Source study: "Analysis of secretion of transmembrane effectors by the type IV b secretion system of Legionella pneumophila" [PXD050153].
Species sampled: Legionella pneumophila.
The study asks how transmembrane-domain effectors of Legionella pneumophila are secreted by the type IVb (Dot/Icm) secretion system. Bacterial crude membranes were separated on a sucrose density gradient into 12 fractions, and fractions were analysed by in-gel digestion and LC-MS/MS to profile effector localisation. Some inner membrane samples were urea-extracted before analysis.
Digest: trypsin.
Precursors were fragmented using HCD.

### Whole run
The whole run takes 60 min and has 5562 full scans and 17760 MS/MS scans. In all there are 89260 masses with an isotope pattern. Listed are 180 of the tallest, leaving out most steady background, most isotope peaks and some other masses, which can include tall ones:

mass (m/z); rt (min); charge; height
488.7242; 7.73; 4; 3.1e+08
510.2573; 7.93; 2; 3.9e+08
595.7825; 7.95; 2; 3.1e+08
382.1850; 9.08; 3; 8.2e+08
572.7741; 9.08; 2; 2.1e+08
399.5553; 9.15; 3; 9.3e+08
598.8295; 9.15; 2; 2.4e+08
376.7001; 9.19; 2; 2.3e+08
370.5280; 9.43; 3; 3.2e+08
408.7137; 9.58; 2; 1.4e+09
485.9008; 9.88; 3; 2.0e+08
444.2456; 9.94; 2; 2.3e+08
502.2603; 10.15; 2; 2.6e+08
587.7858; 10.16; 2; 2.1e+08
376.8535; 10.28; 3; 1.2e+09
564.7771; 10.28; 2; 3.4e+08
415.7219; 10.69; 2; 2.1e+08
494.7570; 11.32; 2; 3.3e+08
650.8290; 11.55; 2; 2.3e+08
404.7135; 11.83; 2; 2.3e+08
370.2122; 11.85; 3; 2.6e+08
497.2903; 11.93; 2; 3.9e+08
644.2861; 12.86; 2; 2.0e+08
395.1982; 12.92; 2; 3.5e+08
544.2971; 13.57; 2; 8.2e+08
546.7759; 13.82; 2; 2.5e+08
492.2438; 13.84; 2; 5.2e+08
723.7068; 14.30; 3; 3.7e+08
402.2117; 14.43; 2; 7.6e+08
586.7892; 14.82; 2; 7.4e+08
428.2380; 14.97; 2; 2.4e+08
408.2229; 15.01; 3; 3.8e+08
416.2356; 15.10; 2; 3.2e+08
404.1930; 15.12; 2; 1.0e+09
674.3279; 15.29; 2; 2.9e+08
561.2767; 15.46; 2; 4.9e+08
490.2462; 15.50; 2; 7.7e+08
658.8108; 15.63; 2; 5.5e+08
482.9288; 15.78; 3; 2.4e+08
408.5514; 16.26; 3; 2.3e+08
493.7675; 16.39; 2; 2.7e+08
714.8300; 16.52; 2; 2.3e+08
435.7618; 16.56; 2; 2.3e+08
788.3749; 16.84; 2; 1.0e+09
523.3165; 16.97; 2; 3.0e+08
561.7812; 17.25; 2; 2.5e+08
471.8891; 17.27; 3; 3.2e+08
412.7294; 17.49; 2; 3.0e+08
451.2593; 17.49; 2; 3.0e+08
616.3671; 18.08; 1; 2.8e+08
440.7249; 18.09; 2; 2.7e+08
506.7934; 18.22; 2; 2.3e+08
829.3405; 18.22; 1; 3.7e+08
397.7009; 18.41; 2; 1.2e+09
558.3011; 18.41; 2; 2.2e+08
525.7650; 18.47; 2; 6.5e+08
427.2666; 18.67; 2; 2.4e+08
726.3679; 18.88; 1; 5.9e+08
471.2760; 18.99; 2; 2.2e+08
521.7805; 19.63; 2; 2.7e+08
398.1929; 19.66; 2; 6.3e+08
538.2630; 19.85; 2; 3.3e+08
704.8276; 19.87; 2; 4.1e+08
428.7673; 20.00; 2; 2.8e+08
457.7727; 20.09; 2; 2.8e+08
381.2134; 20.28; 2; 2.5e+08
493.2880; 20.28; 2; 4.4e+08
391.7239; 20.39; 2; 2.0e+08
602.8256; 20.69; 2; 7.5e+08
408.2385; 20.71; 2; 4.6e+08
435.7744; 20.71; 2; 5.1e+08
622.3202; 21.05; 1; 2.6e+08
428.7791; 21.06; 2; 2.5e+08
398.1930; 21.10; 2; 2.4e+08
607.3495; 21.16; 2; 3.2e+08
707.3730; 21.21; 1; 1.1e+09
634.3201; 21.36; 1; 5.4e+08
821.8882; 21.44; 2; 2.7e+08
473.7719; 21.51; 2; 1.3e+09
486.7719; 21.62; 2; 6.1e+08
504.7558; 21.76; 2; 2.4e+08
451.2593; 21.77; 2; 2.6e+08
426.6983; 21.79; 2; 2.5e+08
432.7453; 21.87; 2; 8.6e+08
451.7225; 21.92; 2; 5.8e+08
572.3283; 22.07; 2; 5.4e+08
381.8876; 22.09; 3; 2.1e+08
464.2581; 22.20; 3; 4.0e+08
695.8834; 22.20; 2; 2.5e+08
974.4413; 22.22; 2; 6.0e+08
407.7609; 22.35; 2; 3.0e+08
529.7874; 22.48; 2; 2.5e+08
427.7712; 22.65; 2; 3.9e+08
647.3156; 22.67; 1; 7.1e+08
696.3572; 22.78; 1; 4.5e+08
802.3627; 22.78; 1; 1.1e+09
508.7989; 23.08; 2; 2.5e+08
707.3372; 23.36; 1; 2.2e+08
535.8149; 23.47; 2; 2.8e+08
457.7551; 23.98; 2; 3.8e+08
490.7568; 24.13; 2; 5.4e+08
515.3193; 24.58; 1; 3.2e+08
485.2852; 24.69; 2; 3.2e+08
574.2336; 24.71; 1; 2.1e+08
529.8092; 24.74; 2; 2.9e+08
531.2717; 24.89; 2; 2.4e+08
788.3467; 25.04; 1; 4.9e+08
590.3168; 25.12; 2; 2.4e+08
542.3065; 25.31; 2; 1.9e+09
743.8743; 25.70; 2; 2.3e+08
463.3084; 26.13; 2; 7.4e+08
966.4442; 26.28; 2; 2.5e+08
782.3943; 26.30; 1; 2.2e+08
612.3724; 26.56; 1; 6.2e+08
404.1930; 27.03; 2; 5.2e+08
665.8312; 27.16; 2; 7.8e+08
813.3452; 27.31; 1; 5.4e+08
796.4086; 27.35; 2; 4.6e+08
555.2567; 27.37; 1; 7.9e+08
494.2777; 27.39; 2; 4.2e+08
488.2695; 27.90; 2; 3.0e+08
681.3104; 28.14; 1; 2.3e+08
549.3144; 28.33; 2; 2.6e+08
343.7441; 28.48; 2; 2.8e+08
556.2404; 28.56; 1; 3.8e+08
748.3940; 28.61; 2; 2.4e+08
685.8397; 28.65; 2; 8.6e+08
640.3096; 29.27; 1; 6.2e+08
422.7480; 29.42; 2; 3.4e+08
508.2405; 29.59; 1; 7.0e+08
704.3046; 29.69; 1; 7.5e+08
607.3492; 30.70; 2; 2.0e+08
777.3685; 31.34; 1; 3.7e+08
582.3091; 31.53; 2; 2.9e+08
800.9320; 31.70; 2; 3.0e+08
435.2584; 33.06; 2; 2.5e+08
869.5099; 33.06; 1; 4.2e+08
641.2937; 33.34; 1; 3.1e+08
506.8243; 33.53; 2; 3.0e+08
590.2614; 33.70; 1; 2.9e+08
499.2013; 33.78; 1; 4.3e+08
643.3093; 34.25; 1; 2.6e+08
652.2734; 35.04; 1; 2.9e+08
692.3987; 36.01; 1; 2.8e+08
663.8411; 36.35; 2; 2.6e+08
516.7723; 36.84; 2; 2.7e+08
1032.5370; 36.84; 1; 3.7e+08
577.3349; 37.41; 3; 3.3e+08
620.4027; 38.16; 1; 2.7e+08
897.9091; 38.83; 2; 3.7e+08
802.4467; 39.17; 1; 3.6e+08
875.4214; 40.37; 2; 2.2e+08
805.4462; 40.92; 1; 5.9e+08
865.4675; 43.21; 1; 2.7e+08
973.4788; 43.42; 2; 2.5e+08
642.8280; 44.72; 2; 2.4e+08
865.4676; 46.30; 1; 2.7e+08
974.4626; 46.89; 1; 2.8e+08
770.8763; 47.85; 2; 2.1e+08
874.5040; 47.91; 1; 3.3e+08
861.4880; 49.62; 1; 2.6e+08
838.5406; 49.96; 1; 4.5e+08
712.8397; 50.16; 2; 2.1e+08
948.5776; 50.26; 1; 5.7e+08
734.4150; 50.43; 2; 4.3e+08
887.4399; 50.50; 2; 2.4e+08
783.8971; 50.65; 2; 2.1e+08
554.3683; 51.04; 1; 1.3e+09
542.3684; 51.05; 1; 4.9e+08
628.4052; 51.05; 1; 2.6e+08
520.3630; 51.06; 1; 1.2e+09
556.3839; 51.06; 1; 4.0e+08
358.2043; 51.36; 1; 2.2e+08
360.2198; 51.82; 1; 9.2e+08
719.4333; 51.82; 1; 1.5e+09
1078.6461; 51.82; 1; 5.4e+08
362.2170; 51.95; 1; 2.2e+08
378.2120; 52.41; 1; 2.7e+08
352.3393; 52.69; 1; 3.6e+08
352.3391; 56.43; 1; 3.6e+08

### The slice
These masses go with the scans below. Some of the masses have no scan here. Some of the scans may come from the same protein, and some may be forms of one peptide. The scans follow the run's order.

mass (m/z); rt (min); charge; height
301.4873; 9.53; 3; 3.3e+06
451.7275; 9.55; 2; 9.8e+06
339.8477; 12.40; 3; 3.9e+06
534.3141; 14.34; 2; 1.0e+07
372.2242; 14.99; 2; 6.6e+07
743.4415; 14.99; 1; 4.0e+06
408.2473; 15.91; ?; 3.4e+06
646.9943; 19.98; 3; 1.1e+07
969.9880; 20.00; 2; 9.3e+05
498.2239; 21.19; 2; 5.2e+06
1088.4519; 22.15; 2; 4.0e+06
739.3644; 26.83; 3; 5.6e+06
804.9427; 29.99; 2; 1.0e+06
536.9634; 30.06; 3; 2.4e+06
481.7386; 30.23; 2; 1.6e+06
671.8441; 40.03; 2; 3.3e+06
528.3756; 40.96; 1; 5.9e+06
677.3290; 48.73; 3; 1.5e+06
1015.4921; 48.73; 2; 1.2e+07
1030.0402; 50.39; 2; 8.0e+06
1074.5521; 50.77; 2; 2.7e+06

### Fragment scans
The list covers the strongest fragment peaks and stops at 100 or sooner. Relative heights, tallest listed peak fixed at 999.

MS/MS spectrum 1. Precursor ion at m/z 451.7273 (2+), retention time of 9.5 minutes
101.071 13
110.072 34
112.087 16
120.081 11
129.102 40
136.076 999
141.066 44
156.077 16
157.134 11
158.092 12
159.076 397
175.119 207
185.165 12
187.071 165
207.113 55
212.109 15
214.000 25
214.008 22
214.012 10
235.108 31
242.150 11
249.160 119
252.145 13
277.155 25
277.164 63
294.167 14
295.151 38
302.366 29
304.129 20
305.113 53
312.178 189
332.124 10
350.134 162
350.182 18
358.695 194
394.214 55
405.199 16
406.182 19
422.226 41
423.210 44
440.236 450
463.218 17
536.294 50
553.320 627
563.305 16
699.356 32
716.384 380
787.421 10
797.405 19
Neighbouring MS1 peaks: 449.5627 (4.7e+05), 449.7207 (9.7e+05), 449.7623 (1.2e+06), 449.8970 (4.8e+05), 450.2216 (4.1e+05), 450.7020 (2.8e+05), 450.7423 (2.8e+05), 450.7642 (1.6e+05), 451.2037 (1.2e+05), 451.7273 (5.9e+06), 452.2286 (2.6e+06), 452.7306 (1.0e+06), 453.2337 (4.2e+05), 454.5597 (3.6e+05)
Hits:
1) DAYLQHR: 99%
From: VacJ family lipoprotein (JBJ86_07715, A0AAP3MBS4)
Peaks accounted for: 136.076 [immonium Y] | 553.320 [y4] | 440.236 [y3] | 159.076 [a2] | 716.384 [y5] | 175.119 [y1] | 358.695 [y5^2] | 312.178 [y2] | 187.071 [b2] | 350.134 [b3] | 249.160 [int YL-CO] | 277.164 [y4^2] | 207.113 [int AY-CO] | 394.214 [y6^2] | 536.294 [y4-NH3] | 423.210 [y3-NH3] | 422.226 [y3-H2O] | 295.151 [y2-NH3] | 110.072 [immonium H] | 699.356 [y5-NH3] | 235.108 [int AY] | 277.155 [int YL] | 350.182 [y5-NH3^2] | 463.218 [b4] | 112.087 [immonium R-NH3] | 294.167 [y2-H2O] | 101.071 [immonium Q] | 158.092 [y1-NH3] | 242.150 [int LQ] | 787.421 [y6] | 332.124 [b3-H2O]

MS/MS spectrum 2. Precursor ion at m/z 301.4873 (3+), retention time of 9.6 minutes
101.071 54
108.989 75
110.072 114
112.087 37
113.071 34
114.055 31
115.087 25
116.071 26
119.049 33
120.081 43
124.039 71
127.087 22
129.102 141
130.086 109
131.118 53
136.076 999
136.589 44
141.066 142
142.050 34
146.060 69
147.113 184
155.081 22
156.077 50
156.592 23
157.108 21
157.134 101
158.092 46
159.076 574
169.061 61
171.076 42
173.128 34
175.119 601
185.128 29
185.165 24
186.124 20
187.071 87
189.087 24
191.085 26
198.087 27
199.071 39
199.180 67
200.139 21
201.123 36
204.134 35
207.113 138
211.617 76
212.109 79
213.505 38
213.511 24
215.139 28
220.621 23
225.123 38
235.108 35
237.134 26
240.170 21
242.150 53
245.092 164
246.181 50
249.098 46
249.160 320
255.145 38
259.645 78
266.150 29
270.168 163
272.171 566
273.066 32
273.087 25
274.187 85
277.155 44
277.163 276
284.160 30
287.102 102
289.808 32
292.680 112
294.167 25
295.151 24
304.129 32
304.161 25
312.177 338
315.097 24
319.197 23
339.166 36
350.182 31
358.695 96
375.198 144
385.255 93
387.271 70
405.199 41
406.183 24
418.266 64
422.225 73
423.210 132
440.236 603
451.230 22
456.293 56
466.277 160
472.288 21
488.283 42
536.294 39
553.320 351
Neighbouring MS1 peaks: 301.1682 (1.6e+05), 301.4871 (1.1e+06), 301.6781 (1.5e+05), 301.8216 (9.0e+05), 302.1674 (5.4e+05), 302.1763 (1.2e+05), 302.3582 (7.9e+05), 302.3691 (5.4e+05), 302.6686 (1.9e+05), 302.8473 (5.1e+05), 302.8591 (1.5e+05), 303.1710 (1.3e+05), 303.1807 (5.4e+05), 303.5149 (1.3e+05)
Same neutral mass as scan 1, at another charge and at about the same time. Recurring here: that scan's b2, y1, y2, y3, y4, y4^2 and y5^2.
Hits:
1) DAYLQHR: 99%
From: VacJ family lipoprotein (JBJ86_07715, A0AAP3MBS4)
Peaks accounted for: 136.076 [immonium Y] | 440.236 [y3] | 175.119 [y1] | 159.076 [a2] | 553.320 [y4] | 312.177 [y2] | 249.160 [int YL-CO] | 277.163 [y4^2] | 207.113 [int AY-CO] | 423.210 [y3-NH3] | 110.072 [immonium H] | 358.695 [y5^2] | 187.071 [b2] | 212.109 [y3-NH3^2] | 422.225 [y3-H2O] | 169.061 [b2-H2O] | 101.071 [immonium Q] | 242.150 [int LQ] | 158.092 [y1-NH3] | 277.155 [int YL] | 536.294 [y4-NH3] | 112.087 [immonium R-NH3] | 235.108 [int AY] | 350.182 [y5-NH3^2] | 294.167 [y2-H2O] | 295.151 [y2-NH3] | 156.592 [y2^2] | 220.621 [y3^2] | 157.108 [y1-H2O]

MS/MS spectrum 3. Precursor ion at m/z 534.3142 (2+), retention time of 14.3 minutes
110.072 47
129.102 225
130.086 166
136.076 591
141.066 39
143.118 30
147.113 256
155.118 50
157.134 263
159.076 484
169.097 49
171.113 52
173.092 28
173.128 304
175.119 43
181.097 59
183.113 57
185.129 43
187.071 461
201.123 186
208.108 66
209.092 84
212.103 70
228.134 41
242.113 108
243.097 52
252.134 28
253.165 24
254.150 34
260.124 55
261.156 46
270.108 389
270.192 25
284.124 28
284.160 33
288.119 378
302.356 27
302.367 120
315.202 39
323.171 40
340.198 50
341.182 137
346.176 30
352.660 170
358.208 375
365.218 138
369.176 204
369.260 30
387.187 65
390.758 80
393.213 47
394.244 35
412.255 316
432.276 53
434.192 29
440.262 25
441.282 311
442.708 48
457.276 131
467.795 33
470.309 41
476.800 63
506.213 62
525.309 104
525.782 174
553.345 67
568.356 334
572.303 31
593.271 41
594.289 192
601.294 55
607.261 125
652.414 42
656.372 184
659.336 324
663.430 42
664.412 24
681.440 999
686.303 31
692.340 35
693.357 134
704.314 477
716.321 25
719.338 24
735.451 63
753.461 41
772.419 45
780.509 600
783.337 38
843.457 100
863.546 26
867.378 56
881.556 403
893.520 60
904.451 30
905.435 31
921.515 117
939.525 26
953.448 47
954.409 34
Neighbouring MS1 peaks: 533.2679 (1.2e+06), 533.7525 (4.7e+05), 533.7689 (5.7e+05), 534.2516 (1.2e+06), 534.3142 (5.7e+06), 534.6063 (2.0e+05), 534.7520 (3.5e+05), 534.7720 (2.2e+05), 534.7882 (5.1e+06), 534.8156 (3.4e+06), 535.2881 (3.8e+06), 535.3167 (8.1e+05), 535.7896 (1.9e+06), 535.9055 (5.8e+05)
Hits:
1) DATVLRPPAK: 99%
From: VacJ family lipoprotein (JBJ86_07715, A0AAP3MBS4)
Peaks accounted for: 681.440 [y6] | 780.509 [y7] | 159.076 [a2] | 187.071 [b2] | 881.556 [y8] | 270.108 [b3-H2O] | 288.119 [b3] | 568.356 [y5] | 412.255 [y4] | 441.282 [y8^2] | 147.113 [y1] | 129.102 [y1-H2O] | 369.176 [b4-H2O] | 201.123 [y2-NH3] | 656.372 [b6] | 130.086 [y1-NH3] | 921.515 [b9] | 525.309 [p-H2O^2] | 390.758 [y7^2] | 387.187 [b4] | 476.800 [y9^2] | 893.520 [a9] | 260.124 [a3] | 432.276 [y8-H2O^2] | 169.097 [int PA] | 470.309 [int TVLR] | 315.202 [y3] | 394.244 [y4-H2O] | 467.795 [y9-H2O^2] | 369.260 [int VLR] | 173.092 [int AT] | 863.546 [y8-H2O] | 270.192 [int LR] | 664.412 [y6-NH3]

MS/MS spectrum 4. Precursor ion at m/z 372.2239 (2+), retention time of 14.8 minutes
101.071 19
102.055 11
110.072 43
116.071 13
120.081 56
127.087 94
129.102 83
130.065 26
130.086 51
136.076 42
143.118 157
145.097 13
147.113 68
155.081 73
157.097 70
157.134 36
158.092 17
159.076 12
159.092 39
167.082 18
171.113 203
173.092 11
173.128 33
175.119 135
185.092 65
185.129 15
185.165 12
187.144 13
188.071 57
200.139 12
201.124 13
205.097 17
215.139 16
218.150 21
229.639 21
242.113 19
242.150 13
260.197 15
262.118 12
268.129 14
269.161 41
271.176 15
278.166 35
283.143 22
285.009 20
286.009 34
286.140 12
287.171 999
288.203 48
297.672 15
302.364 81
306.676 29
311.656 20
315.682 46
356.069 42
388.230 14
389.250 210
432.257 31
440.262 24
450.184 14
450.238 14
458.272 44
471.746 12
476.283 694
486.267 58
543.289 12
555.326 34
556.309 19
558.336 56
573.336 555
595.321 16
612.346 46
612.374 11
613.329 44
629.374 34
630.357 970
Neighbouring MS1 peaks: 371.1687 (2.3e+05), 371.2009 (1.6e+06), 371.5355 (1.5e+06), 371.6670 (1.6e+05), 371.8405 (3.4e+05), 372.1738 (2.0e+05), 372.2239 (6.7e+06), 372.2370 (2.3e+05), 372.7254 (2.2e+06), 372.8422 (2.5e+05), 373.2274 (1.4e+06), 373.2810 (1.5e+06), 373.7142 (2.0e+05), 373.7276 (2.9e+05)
Hits:
1) LGPSTLR: 99%
From: VacJ family lipoprotein (JBJ86_07715, A0AAP3MBS4)
Peaks accounted for: 287.171 [y5^2] | 630.357 [y6] | 476.283 [y4] | 573.336 [y5] | 389.250 [y3] | 171.113 [b2] | 143.118 [a2] | 175.119 [y1] | 127.087 [int GP-CO] | 155.081 [int GP] | 157.097 [int PS-CO] | 185.092 [int PS] | 288.203 [y2] | 315.682 [y6^2] | 612.346 [y6-H2O] | 613.329 [y6-NH3] | 458.272 [y4-H2O] | 278.166 [y5-H2O^2] | 555.326 [y5-H2O] | 306.676 [y6-H2O^2] | 229.639 [y4-H2O^2] | 556.309 [y5-NH3] | 242.113 [int GPS] | 167.082 [int PS-H2O] | 158.092 [y1-NH3] | 215.139 [int TL] | 271.176 [y2-NH3] | 268.129 [int PST-H2O] | 187.144 [int TL-CO] | 286.140 [int PST]

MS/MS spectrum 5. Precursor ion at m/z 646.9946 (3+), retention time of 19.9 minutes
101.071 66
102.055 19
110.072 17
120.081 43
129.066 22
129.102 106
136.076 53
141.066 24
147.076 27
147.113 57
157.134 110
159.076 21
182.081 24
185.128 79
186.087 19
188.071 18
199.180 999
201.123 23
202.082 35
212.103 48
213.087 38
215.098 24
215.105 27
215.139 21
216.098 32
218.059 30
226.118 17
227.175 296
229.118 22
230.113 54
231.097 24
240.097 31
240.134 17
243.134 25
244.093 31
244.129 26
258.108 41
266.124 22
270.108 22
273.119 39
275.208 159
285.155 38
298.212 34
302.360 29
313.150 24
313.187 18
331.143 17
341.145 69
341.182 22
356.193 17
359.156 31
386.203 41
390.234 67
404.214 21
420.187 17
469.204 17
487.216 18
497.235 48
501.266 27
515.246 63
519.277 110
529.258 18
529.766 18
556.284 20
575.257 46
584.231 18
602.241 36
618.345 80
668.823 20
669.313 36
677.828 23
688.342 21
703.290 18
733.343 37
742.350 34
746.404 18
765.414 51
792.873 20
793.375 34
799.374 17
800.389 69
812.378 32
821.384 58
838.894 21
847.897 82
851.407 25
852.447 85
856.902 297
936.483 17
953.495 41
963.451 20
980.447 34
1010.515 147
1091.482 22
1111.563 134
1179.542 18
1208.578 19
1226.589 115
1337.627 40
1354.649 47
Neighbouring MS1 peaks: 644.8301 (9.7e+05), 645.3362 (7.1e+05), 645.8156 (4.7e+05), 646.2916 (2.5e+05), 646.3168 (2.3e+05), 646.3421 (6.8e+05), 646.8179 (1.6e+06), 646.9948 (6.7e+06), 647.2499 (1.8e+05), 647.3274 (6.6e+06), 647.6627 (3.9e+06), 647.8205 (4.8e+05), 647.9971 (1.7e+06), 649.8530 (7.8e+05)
Hits:
1) LIAGTEQDTGTSFVEDKK: 99%
From: VacJ family lipoprotein (JBJ86_07715, A0AAP3MBS4)
Peaks accounted for: 199.180 [a2] | 856.902 [y16^2] | 227.175 [b2] | 275.208 [y2] | 1010.515 [y9] | 1111.563 [y10] | 1226.589 [y11] | 157.134 [int IA-CO] | 519.277 [y4] | 129.102 [y1-H2O] | 852.447 [y7] | 847.897 [y16-H2O^2] | 618.345 [y5] | 185.128 [int IA] | 341.145 [int TEQ-H2O] | 390.234 [y3] | 101.071 [immonium Q] | 821.384 [y15^2] | 147.113 [y1] | 230.113 [int AGT] | 765.414 [y6] | 212.103 [int AGT-H2O] | 1354.649 [y12] | 120.081 [immonium F] | 258.108 [int EQ] | 953.495 [y8] | 1337.627 [y12-NH3] | 213.087 [int TE-H2O] | 733.343 [y13-H2O^2] | 669.313 [y12-NH3^2] | 298.212 [b3] | 742.350 [y13^2] | 793.375 [y14^2 13C] | 216.098 [int QD-CO] | 812.378 [y15-H2O^2] | 359.156 [int TEQ] | 240.097 [int EQ-H2O] | 244.093 [int QD] | 501.266 [y4-H2O] | 244.129 [int DK] | 141.066 [int GT-H2O] | 231.097 [int TE] | 677.828 [y12^2] | 201.123 [int VE-CO] | 129.066 [int AG] | 229.118 [int VE] | 159.076 [int GT] | 556.284 [y10^2] | 668.823 [y12-H2O^2] | 792.873 [y14^2] | 102.055 [immonium E] | 1208.578 [y11-H2O]

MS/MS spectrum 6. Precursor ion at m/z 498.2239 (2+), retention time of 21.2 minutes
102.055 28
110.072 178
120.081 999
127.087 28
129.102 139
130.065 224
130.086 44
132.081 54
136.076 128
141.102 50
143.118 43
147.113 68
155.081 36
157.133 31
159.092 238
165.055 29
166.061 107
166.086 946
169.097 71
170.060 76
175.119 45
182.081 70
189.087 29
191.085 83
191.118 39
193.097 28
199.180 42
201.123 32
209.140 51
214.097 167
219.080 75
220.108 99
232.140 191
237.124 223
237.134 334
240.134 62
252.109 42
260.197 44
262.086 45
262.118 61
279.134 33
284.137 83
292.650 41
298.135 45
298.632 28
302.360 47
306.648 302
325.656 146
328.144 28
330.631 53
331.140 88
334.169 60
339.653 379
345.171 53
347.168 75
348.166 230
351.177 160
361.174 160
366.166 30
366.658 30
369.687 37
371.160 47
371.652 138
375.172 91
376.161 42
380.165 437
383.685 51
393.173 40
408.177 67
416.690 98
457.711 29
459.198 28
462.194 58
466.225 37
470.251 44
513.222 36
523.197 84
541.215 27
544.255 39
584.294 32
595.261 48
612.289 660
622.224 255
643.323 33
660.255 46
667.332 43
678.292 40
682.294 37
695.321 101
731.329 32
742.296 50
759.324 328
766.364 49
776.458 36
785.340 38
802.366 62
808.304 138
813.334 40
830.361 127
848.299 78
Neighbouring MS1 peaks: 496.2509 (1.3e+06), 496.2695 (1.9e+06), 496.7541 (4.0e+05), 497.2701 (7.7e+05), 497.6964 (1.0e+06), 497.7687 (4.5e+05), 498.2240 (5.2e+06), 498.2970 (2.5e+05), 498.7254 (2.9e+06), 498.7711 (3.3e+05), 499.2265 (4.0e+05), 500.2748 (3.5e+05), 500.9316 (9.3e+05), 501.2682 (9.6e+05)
Hits:
1) VHNFNM(+15.99)AF: 95%
From: VacJ family lipoprotein (JBJ86_07715, A0AAP3MBS4)
Peaks accounted for: 120.081 [immonium F] | 166.086 [y1] | 612.289 [b5] | 380.165 [b6^2] | 237.134 [b2] | 759.324 [b6] | 306.648 [b5^2] | 237.124 [y2] | 110.072 [immonium H] | 351.177 [b3] | 371.652 [b6-NH3^2] | 830.361 [b7] | 695.321 [b6-CH4SO] | 523.197 [int NFNM(+15.99)] | 191.085 [int M(+15.99)A-CO] | 219.080 [int M(+15.99)A] | 802.366 [a7] | 262.118 [int NF] | 209.140 [a2] | 742.296 [b6-NH3] | 766.364 [b7-CH4SO] | 595.261 [b5-NH3] | 371.160 [b6-H2O^2] | 262.086 [int NM(+15.99)] | 298.135 [b5-NH3^2] | 376.161 [int NFN] | 252.109 [int HN] | 813.334 [b7-NH3] | 466.225 [p-CH4SO^2] | 513.222 [int HNFN] | 731.329 [a6] | 584.294 [a5]

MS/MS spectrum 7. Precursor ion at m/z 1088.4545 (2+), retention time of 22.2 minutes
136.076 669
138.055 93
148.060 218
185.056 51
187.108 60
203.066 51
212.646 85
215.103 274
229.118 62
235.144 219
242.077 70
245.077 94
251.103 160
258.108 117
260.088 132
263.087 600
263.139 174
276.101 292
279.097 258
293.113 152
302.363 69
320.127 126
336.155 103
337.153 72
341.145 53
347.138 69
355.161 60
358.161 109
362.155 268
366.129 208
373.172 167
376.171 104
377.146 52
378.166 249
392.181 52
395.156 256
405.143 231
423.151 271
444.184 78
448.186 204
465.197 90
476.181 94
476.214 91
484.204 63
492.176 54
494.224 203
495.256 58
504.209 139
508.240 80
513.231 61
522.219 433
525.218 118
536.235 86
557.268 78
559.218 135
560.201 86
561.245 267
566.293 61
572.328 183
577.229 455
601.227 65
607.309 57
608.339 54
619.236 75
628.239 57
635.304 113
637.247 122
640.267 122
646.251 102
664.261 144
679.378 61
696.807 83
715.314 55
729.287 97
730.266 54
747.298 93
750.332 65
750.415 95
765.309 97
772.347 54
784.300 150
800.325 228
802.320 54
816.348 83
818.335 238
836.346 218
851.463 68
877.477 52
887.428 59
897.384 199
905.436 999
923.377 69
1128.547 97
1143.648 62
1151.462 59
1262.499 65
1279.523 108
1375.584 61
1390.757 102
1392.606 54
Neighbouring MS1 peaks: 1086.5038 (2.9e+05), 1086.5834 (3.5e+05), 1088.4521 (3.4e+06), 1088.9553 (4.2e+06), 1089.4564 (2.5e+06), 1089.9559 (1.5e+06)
Hits:
1) TAM(+15.99)QESTASNNQLGSDYVDE: 99%
From: VacJ family lipoprotein (JBJ86_07715, A0AAP3MBS4)
Peaks accounted for: 136.076 [immonium Y] | 263.087 [y2] | 577.229 [b5] | 423.151 [int GSDY] | 362.155 [y3] | 378.166 [int DYV] | 818.335 [b8-H2O] | 405.143 [int M(+15.99)QE] | 836.346 [b8] | 148.060 [y1] | 366.129 [int SDY] | 448.186 [b4] | 897.384 [y8] | 373.172 [int LGSD] | 784.300 [y7] | 664.261 [b6] | 559.218 [b5-H2O] | 260.088 [int GSD] | 320.127 [b3] | 525.218 [y4] | 1279.523 [b12] | 646.251 [b6-H2O] | 765.309 [b7] | 476.181 [int AM(+15.99)QE] | 245.077 [y2-H2O] | 747.298 [b7-H2O] | 465.197 [int SDYV] | 560.201 [b5-NH3] | 444.184 [int SNNQ] | 242.077 [int GSD-H2O] | 347.138 [int AM(+15.99)Q] | 923.377 [b9] | 1262.499 [b12-NH3] | 513.231 [b5-CH4SO] | 1375.584 [b13-NH3] | 1151.462 [b11] | 492.176 [int M(+15.99)QES] | 772.347 [b8-CH4SO] | 1392.606 [b13]

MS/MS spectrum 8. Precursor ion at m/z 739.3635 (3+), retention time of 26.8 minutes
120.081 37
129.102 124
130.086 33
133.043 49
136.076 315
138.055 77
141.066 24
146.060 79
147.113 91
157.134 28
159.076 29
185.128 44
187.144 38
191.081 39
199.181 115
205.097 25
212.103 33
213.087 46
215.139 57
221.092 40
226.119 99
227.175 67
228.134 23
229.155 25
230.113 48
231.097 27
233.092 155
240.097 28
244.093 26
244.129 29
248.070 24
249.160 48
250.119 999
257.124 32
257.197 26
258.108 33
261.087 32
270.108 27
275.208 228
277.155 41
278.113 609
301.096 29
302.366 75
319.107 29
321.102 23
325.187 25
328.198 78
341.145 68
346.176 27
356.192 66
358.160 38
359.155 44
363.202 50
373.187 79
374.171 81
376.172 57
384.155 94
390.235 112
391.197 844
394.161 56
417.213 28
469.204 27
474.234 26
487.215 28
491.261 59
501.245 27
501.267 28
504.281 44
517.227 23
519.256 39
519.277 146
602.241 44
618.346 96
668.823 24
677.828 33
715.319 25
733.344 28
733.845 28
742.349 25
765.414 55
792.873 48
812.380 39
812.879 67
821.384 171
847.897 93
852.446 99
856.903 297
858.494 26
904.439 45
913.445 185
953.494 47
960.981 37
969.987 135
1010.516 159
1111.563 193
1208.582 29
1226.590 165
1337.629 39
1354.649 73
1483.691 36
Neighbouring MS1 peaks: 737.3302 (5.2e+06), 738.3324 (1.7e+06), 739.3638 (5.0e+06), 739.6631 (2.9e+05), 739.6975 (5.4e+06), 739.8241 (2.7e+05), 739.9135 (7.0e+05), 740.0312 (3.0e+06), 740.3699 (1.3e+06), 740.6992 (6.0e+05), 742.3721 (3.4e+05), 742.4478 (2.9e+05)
Against scan 5, the neutral mass is about 277.11 Da heavier. The peaks in common include that scan's y10, y11, y12, y12^2, y13^2, y14^2, y15^2 and y16^2. Shifted by that mass: that scan's b2 to 504.281 (b4 here).
Hits:
1) NYLIAGTEQDTGTSFVEDKK: 99%
From: VacJ family lipoprotein (JBJ86_07715, A0AAP3MBS4)
Peaks accounted for: 250.119 [a2] | 391.197 [b3] | 278.113 [b2] | 136.076 [immonium Y] | 856.903 [y16^2] | 275.208 [y2] | 1111.563 [y10] | 913.445 [y17^2] | 821.384 [y15^2] | 1226.590 [y11] | 1010.516 [y9] | 519.277 [y4] | 969.987 [y18^2] | 129.102 [y1-H2O] | 199.181 [int LI-CO] | 390.235 [y3] | 852.446 [y7] | 618.346 [y5] | 847.897 [y16-H2O^2] | 147.113 [y1] | 374.171 [b3-NH3] | 373.187 [b3-H2O] | 1354.649 [y12] | 341.145 [int TEQ-H2O] | 227.175 [int LI] | 812.879 [y15-H2O^2 13C] | 765.414 [y6] | 363.202 [a3] | 792.873 [y14^2] | 249.160 [int YL-CO] | 230.113 [int AGT] | 953.494 [y8] | 213.087 [int TE-H2O] | 904.439 [y17-H2O^2] | 504.281 [b4] | 359.155 [int TEQ] | 185.128 [int IA] | 277.155 [int YL] | 1337.629 [y12-NH3] | 812.380 [y15-H2O^2] | 120.081 [immonium F] | 960.981 [y18-H2O^2] | 1483.691 [y13] | 130.086 [y1-NH3] | 677.828 [y12^2] | 258.108 [int EQ] | 212.103 [int AGT-H2O] | 261.087 [b2-NH3] | 159.076 [int GT] | 244.129 [int DK] | 1208.582 [y11-H2O] | 501.267 [y4-H2O] | 240.097 [int EQ-H2O] | 157.134 [int IA-CO] | 231.097 [int TE] | 257.197 [y2-H2O] | 244.093 [int QD] | 742.349 [y13^2] | 668.823 [y12-H2O^2] | 141.066 [int GT-H2O]

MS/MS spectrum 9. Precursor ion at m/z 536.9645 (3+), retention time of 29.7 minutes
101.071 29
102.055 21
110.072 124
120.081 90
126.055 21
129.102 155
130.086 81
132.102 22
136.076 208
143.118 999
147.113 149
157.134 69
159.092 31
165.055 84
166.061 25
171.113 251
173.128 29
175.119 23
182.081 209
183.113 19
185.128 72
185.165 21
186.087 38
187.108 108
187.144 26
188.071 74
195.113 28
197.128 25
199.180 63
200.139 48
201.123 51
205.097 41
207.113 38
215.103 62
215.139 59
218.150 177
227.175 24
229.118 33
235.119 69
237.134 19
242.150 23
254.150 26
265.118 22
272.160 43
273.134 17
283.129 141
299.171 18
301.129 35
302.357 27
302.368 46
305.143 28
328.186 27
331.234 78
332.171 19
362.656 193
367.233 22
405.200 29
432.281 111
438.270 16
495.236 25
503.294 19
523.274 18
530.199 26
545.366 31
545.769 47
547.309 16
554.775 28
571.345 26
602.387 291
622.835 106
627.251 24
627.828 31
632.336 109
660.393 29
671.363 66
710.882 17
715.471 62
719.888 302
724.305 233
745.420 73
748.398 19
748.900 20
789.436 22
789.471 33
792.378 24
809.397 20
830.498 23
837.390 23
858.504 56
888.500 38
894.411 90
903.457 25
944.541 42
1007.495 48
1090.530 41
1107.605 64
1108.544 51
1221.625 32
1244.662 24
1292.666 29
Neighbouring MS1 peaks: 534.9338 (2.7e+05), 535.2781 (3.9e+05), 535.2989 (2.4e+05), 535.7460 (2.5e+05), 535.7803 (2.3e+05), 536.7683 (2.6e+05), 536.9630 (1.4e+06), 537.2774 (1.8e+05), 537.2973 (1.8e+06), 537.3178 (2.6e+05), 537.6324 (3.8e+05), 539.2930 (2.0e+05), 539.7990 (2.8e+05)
Hits:
1) GLPPHYNDLGLTLAK: 99%
From: VacJ family lipoprotein (JBJ86_07715, A0AAP3MBS4)
Peaks accounted for: 143.118 [a2] | 719.888 [y13^2] | 602.387 [y6] | 171.113 [b2] | 724.305 [int PPHYND] | 136.076 [immonium Y] | 218.150 [y2] | 129.102 [y1-H2O] | 147.113 [y1] | 110.072 [immonium H] | 432.281 [y4] | 622.835 [y11^2] | 894.411 [b8] | 130.086 [y1-NH3] | 331.234 [y3] | 185.128 [int LA] | 157.134 [int LA-CO] | 235.119 [int PH] | 671.363 [y12^2] | 1107.605 [y10] | 715.471 [y7] | 215.139 [int LT] | 201.123 [y2-NH3] | 200.139 [y2-H2O] | 1007.495 [b9] | 272.160 [int GLT] | 944.541 [y9] | 301.129 [int HY] | 229.118 [int DL] | 545.366 [y5] | 195.113 [int PP] | 254.150 [int GLT-H2O] | 187.144 [int LT-CO] | 530.199 [int HYND] | 197.128 [int LT-H2O] | 495.236 [int PPHY] | 627.251 [int PHYND] | 1244.662 [y11] | 830.498 [y8] | 332.171 [int PPH] | 710.882 [y13-H2O^2] | 273.134 [int HY-CO]

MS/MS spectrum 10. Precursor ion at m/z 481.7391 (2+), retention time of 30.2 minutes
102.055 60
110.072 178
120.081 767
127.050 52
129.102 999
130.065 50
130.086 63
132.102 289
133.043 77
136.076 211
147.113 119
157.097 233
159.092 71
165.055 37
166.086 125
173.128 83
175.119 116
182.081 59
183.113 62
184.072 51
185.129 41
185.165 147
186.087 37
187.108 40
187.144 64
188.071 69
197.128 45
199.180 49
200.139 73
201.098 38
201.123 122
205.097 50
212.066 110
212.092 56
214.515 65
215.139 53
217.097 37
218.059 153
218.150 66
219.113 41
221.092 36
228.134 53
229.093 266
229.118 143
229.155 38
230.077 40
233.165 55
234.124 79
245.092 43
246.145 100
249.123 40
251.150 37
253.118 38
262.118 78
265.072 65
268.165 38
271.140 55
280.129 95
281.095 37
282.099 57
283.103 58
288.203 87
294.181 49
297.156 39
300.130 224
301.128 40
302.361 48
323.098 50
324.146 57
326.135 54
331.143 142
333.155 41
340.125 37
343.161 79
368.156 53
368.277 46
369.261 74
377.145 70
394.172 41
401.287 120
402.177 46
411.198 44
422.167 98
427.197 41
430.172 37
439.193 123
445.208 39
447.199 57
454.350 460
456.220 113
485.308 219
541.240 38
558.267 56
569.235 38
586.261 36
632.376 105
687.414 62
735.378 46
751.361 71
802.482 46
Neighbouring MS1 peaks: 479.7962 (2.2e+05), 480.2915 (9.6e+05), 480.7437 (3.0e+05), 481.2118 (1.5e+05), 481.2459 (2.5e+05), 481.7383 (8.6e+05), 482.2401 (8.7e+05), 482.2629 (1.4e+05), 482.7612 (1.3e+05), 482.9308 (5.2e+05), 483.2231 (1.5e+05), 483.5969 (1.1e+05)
Hits:
1) GVNNAFNNL: 98%
From: VacJ family lipoprotein (JBJ86_07715, A0AAP3MBS4)
Peaks accounted for: 129.102 [a2] | 120.081 [immonium F] | 132.102 [y1] | 157.097 [b2] | 300.130 [int NNA] | 229.118 [y2-NH3] | 439.193 [b5-NH3] | 456.220 [b5] | 246.145 [y2] | 343.161 [y3-NH3] | 447.199 [int NNAF] | 271.140 [b3] | 228.134 [y2-H2O] | 368.156 [b4-NH3] | 333.155 [int NAF] | 586.261 [b6-NH3]

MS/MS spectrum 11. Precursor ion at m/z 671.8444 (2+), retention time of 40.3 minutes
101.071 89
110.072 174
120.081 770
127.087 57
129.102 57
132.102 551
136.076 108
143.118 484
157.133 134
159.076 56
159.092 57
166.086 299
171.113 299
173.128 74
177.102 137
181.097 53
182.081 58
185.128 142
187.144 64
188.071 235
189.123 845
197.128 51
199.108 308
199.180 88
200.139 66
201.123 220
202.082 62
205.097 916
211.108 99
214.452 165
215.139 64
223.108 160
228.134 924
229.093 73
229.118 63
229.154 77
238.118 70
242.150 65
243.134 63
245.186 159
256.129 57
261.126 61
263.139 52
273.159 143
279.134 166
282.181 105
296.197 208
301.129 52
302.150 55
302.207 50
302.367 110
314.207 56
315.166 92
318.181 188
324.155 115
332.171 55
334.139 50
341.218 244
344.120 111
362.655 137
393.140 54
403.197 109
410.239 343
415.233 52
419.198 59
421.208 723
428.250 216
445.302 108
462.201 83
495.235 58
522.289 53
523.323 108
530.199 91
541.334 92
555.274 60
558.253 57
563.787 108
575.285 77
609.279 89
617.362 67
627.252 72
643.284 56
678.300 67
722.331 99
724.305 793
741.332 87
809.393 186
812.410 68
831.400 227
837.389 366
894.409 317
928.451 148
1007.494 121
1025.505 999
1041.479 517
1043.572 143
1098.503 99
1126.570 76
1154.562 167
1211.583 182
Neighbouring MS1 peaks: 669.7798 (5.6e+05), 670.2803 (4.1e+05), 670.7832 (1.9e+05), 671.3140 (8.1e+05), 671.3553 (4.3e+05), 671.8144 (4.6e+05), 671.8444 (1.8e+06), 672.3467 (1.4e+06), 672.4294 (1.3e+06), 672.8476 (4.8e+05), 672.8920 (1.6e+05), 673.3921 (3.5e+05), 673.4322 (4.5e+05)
Hits:
1) FGLPPHYNDLGL: 99%
From: VacJ family lipoprotein (JBJ86_07715, A0AAP3MBS4)
Peaks accounted for: 1025.505 [y9] | 205.097 [b2] | 189.123 [y2] | 724.305 [int PPHYND] | 120.081 [immonium F] | 132.102 [y1] | 1041.479 [b9] | 171.113 [y2-H2O] | 831.400 [y7] | 318.181 [b3] | 1211.583 [b11] | 110.072 [immonium H] | 1154.562 [b10] | 928.451 [y8] | 177.102 [a2] | 1007.494 [y9-H2O] | 136.076 [immonium Y] | 530.199 [int HYND] | 609.279 [int PPHYN] | 1126.570 [a10] | 627.252 [int PHYND] | 812.410 [b7] | 495.235 [int PPHY] | 332.171 [int PPH] | 393.140 [int YND] | 415.233 [b4] | 302.207 [y3]

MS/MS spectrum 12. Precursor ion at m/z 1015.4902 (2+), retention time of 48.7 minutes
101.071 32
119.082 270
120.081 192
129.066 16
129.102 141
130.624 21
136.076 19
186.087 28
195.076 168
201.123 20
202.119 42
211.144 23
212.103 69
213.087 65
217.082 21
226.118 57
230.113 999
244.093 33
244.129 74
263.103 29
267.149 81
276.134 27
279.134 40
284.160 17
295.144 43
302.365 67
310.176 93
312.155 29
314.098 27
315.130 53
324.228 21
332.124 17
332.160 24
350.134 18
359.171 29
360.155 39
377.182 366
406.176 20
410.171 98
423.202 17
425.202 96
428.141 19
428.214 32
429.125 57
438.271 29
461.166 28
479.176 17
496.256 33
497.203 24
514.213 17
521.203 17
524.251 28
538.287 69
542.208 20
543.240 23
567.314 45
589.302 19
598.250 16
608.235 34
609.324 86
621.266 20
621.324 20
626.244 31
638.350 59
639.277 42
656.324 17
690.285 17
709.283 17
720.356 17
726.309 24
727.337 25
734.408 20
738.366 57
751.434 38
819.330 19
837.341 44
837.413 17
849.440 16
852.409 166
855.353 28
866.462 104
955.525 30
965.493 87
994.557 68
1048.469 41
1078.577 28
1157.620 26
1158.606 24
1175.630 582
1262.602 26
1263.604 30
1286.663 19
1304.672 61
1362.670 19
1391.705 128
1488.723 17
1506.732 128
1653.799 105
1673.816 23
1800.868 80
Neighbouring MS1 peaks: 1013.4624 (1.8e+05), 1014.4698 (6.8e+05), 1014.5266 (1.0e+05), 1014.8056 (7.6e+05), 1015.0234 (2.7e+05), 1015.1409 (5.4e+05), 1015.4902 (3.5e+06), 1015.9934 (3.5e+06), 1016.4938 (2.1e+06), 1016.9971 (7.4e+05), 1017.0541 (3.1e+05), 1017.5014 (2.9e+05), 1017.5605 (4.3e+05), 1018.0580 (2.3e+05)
Hits:
1) TQFFDSEPLLNEALDKY: 99%
From: VacJ family lipoprotein (JBJ86_07715, A0AAP3MBS4)
Peaks accounted for: 230.113 [b2] | 1175.630 [y10] | 377.182 [b3] | 120.081 [immonium F] | 852.409 [y7] | 1506.732 [y13] | 1391.705 [y12] | 1653.799 [y14] | 410.171 [int FFD] | 425.202 [y3] | 310.176 [y2] | 965.493 [y8] | 609.324 [y5] | 267.149 [int FF-CO] | 1800.868 [y15] | 244.129 [int DK] | 212.103 [b2-H2O] | 538.287 [y4] | 213.087 [b2-NH3] | 1304.672 [y11] | 638.350 [int PLLNEA] | 738.366 [y6] | 315.130 [int NEA] | 567.314 [int PLLNE] | 837.341 [b7-H2O] | 295.144 [int FF] | 639.277 [b5] | 202.119 [a2] | 1048.469 [b9-NH3] | 360.155 [b3-NH3] | 244.093 [int NE] | 496.256 [a4] | 101.071 [immonium Q] | 428.214 [int LNEA] | 263.103 [int FD] | 359.171 [b3-H2O] | 438.271 [int PLLN] | 524.251 [b4] | 855.353 [b7] | 1078.577 [y9] | 276.134 [int QF] | 1157.620 [y10-H2O] | 497.203 [int FFDS] | 1158.606 [y10-NH3] | 726.309 [b6] | 211.144 [int PL] | 217.082 [int SE] | 324.228 [int PLL] | 621.266 [b5-H2O] | 136.076 [immonium Y] | 1286.663 [y11-H2O] | 350.134 [int FDS] | 720.356 [y6-H2O] | 479.176 [int FDSE] | 332.124 [int FDS-H2O] | 1488.723 [y13-H2O] | 423.202 [int QFF] | 709.283 [b6-NH3]

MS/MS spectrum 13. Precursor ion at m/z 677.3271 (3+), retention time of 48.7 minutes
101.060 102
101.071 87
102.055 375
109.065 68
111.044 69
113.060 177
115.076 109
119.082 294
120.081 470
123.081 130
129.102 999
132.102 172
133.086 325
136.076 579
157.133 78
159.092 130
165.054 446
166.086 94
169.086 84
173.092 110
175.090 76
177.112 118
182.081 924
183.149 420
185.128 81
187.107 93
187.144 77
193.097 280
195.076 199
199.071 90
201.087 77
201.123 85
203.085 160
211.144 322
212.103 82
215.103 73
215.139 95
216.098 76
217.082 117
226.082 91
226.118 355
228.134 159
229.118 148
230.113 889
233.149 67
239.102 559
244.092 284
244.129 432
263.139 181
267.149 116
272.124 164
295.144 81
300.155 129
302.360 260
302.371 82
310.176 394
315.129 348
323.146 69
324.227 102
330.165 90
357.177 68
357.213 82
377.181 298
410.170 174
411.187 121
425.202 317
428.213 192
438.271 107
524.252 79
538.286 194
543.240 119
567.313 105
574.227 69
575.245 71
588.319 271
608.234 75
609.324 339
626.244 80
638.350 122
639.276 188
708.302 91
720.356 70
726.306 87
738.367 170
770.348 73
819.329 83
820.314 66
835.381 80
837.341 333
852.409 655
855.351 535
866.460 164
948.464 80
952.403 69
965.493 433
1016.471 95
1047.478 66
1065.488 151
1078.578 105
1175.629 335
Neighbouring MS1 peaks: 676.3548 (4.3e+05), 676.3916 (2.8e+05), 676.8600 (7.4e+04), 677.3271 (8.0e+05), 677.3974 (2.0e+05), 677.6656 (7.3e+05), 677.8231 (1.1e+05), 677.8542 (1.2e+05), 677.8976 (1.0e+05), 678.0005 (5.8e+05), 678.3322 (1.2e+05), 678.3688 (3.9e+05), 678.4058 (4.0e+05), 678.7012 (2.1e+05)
Same neutral mass as scan 12, at another charge and at about the same time. Shared peaks include that scan's y3, y4, y5, y6, y7, y8, y9 and y10.
Hits:
1) TQFFDSEPLLNEALDKY: 90%
From: VacJ family lipoprotein (JBJ86_07715, A0AAP3MBS4)
Peaks accounted for: 182.081 [y1] | 230.113 [b2] | 852.409 [y7] | 136.076 [immonium Y] | 855.351 [b7] | 120.081 [immonium F] | 965.493 [y8] | 244.129 [int DK] | 183.149 [int PL-CO] | 310.176 [y2] | 102.055 [immonium E] | 315.129 [int NEA] | 609.324 [y5] | 1175.629 [y10] | 837.341 [b7-H2O] | 211.144 [int PL] | 425.202 [y3] | 377.181 [b3] | 244.092 [int NE] | 588.319 [y10^2] | 538.286 [y4] | 428.213 [int LNEA] | 639.276 [b5] | 410.170 [int FFD] | 738.367 [y6] | 228.134 [int LN] | 1065.488 [b9] | 229.118 [int LD] | 300.155 [int ALD] | 638.350 [int PLLNEA] | 217.082 [int SE] | 267.149 [int FF-CO] | 173.092 [int EA-CO] | 438.271 [int PLLN] | 567.313 [int PLLNE] | 1078.578 [y9] | 324.227 [int PLL] | 708.302 [b6-H2O] | 226.082 [int NE-H2O] | 199.071 [int SE-H2O] | 726.306 [b6] | 101.071 [immonium Q] | 201.123 [int LD-CO] | 212.103 [b2-H2O] | 357.213 [int LDK] | 295.144 [int FF] | 185.128 [int AL] | 948.464 [y8-NH3] | 835.381 [y7-NH3] | 524.252 [b4] | 157.133 [int AL-CO] | 201.087 [int EA] | 216.098 [int NE-CO] | 720.356 [y6-H2O] | 952.403 [b8] | 357.177 [int LNE] | 1047.478 [b9-H2O]

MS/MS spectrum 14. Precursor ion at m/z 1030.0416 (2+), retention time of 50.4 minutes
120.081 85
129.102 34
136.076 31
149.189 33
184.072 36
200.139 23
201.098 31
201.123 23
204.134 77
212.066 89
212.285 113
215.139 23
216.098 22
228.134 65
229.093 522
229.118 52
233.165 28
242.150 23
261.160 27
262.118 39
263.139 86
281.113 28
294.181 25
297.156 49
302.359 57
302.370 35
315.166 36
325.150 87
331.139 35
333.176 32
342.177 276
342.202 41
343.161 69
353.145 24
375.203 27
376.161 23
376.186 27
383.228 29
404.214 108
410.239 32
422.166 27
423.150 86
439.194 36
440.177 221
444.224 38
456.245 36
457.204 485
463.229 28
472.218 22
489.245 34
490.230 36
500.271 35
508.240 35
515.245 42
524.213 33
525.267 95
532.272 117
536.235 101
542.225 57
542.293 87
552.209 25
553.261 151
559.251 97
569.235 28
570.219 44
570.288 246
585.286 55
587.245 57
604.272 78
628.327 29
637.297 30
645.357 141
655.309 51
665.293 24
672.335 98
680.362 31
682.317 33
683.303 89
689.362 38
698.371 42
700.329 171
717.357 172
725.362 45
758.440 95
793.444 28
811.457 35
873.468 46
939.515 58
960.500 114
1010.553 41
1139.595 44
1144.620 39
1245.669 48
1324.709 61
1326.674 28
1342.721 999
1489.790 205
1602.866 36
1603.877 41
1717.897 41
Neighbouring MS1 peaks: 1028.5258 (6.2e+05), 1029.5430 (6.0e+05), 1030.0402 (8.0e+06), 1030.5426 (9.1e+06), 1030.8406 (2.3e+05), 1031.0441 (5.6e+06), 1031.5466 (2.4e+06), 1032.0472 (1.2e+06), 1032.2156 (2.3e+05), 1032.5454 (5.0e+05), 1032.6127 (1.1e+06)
Hits:
1) NNLDLFPTIASDILQAEGK: 99%
From: VacJ family lipoprotein (JBJ86_07715, A0AAP3MBS4)
Peaks accounted for: 1342.721 [y13] | 229.093 [b2] | 457.204 [b4] | 342.177 [b3] | 570.288 [b5] | 440.177 [b4-NH3] | 1489.790 [y14] | 717.357 [b6] | 700.329 [b6-NH3] | 553.261 [b5-NH3] | 645.357 [y6] | 532.272 [y5] | 960.500 [y9] | 404.214 [y4] | 758.440 [y7] | 212.066 [b2-NH3] | 325.150 [b3-NH3] | 542.293 [a5] | 120.081 [immonium F] | 204.134 [y2] | 343.161 [int NLD] | 228.134 [int NL] | 1324.709 [y13-H2O] | 585.286 [int PTIASD] | 229.118 [int LD] | 1245.669 [y12] | 873.468 [y8] | 515.245 [y5-NH3] | 1717.897 [y16] | 342.202 [int LDL] | 1603.877 [y15 13C] | 1144.620 [y11] | 689.362 [a6] | 439.194 [b4-H2O] | 1602.866 [y15] | 315.166 [y3-H2O] | 456.245 [int NLDL] | 129.102 [y1-H2O] | 333.176 [y3] | 201.098 [a2] | 383.228 [int PTIA] | 628.327 [y6-NH3] | 233.165 [int LF-CO] | 376.186 [int DLF] | 261.160 [int LF] | 201.123 [int LD-CO] | 215.139 [int TI] | 200.139 [int NL-CO] | 242.150 [int LQ]

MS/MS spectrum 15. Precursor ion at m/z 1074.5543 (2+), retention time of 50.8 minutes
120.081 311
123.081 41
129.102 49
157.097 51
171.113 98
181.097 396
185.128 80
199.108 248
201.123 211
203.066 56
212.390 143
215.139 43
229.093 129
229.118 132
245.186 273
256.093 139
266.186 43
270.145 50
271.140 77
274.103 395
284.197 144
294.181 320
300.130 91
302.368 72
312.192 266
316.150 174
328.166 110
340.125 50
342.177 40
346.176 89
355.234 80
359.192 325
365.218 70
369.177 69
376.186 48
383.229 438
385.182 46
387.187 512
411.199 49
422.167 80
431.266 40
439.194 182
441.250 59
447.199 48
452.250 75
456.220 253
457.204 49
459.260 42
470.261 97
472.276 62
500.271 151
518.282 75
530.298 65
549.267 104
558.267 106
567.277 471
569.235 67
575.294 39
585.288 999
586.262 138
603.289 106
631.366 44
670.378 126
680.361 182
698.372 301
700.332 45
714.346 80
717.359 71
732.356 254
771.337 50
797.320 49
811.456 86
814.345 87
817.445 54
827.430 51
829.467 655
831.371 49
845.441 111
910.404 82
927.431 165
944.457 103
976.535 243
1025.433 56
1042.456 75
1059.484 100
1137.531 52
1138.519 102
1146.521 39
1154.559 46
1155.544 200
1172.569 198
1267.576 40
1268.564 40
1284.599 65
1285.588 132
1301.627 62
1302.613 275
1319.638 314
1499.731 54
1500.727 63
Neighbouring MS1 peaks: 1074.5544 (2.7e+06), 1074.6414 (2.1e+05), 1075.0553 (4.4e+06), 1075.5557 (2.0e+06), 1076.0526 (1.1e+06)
Against scan 10, the neutral mass is about 1185.63 Da heavier. Shared peaks include scan 10's b2, b3 and b5.
Hits:
1) GVNNAFNNLDLFPTIASDIL: 99%
From: VacJ family lipoprotein (JBJ86_07715, A0AAP3MBS4)
Peaks accounted for: 585.288 [int PTIASD] | 829.467 [y8] | 387.187 [int IASD] | 383.229 [int PTIA] | 274.103 [int ASD] | 294.181 [int PTI-H2O] | 1319.638 [b12] | 120.081 [immonium F] | 1302.613 [b12-NH3] | 245.186 [y2] | 312.192 [int PTI] | 456.220 [b5] | 976.535 [y9] | 1155.544 [b11-NH3] | 1172.569 [b11] | 439.194 [b5-NH3] | 316.150 [int SDI] | 927.431 [b9-NH3] | 500.271 [y5-H2O] | 256.093 [int ASD-H2O] | 586.262 [b6-NH3] | 328.166 [int FPT-H2O] | 603.289 [b6] | 944.457 [b9] | 1059.484 [b10] | 470.261 [int PTIAS] | 300.130 [int NNA] | 346.176 [int FPT] | 814.345 [b8-NH3] | 811.456 [y8-H2O] | 271.140 [b3] | 518.282 [y5] | 1042.456 [b10-NH3] | 1500.727 [b14-H2O 13C] | 1301.627 [b12-H2O] | 1499.731 [b14-H2O] | 157.097 [b2] | 129.102 [a2] | 457.204 [int NNLD] | 831.371 [b8] | 376.186 [int DLF] | 447.199 [int NNAF] | 1154.559 [b11-H2O] | 385.182 [b4] | 631.366 [y6] | 459.260 [int LFPT] | 342.177 [int NNL] | 575.294 [a6]

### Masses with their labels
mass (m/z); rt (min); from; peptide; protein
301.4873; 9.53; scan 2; DAYLQHR; VacJ family lipoprotein (A0AAP3MBS4)
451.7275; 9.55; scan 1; DAYLQHR; VacJ family lipoprotein (A0AAP3MBS4)
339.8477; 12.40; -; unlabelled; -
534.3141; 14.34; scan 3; DATVLRPPAK; VacJ family lipoprotein (A0AAP3MBS4)
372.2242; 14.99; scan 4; LGPSTLR; VacJ family lipoprotein (A0AAP3MBS4)
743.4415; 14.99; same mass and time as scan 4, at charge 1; LGPSTLR; VacJ family lipoprotein (A0AAP3MBS4)
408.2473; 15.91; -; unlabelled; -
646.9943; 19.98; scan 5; LIAGTEQDTGTSFVEDKK; VacJ family lipoprotein (A0AAP3MBS4)
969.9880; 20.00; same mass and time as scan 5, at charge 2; LIAGTEQDTGTSFVEDKK; VacJ family lipoprotein (A0AAP3MBS4)
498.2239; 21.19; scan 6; VHNFNM(+15.99)AF; VacJ family lipoprotein (A0AAP3MBS4)
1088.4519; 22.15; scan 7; TAM(+15.99)QESTASNNQLGSDYVDE; VacJ family lipoprotein (A0AAP3MBS4)
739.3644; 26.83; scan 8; NYLIAGTEQDTGTSFVEDKK; VacJ family lipoprotein (A0AAP3MBS4)
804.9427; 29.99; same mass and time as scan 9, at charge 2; GLPPHYNDLGLTLAK; VacJ family lipoprotein (A0AAP3MBS4)
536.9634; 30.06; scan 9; GLPPHYNDLGLTLAK; VacJ family lipoprotein (A0AAP3MBS4)
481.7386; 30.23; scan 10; GVNNAFNNL; VacJ family lipoprotein (A0AAP3MBS4)
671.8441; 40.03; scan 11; FGLPPHYNDLGL; VacJ family lipoprotein (A0AAP3MBS4)
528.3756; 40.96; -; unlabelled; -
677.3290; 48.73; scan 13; TQFFDSEPLLNEALDKY; VacJ family lipoprotein (A0AAP3MBS4)
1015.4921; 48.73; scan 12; TQFFDSEPLLNEALDKY; VacJ family lipoprotein (A0AAP3MBS4)
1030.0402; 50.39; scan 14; NNLDLFPTIASDILQAEGK; VacJ family lipoprotein (A0AAP3MBS4)
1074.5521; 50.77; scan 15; GVNNAFNNLDLFPTIASDIL; VacJ family lipoprotein (A0AAP3MBS4)

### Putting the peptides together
- Scans 1, 2, 3, 4, 5, 6, 7, 8, 9, 10, 11, 12, 13, 14 and 15: 13 peptides of VacJ family lipoprotein (JBJ86_07715, A0AAP3MBS4). These scans cover residues 37-54, 67-91, 118-133, 147-153, 190-206, 211-237 and 241-260 of its 260 residues.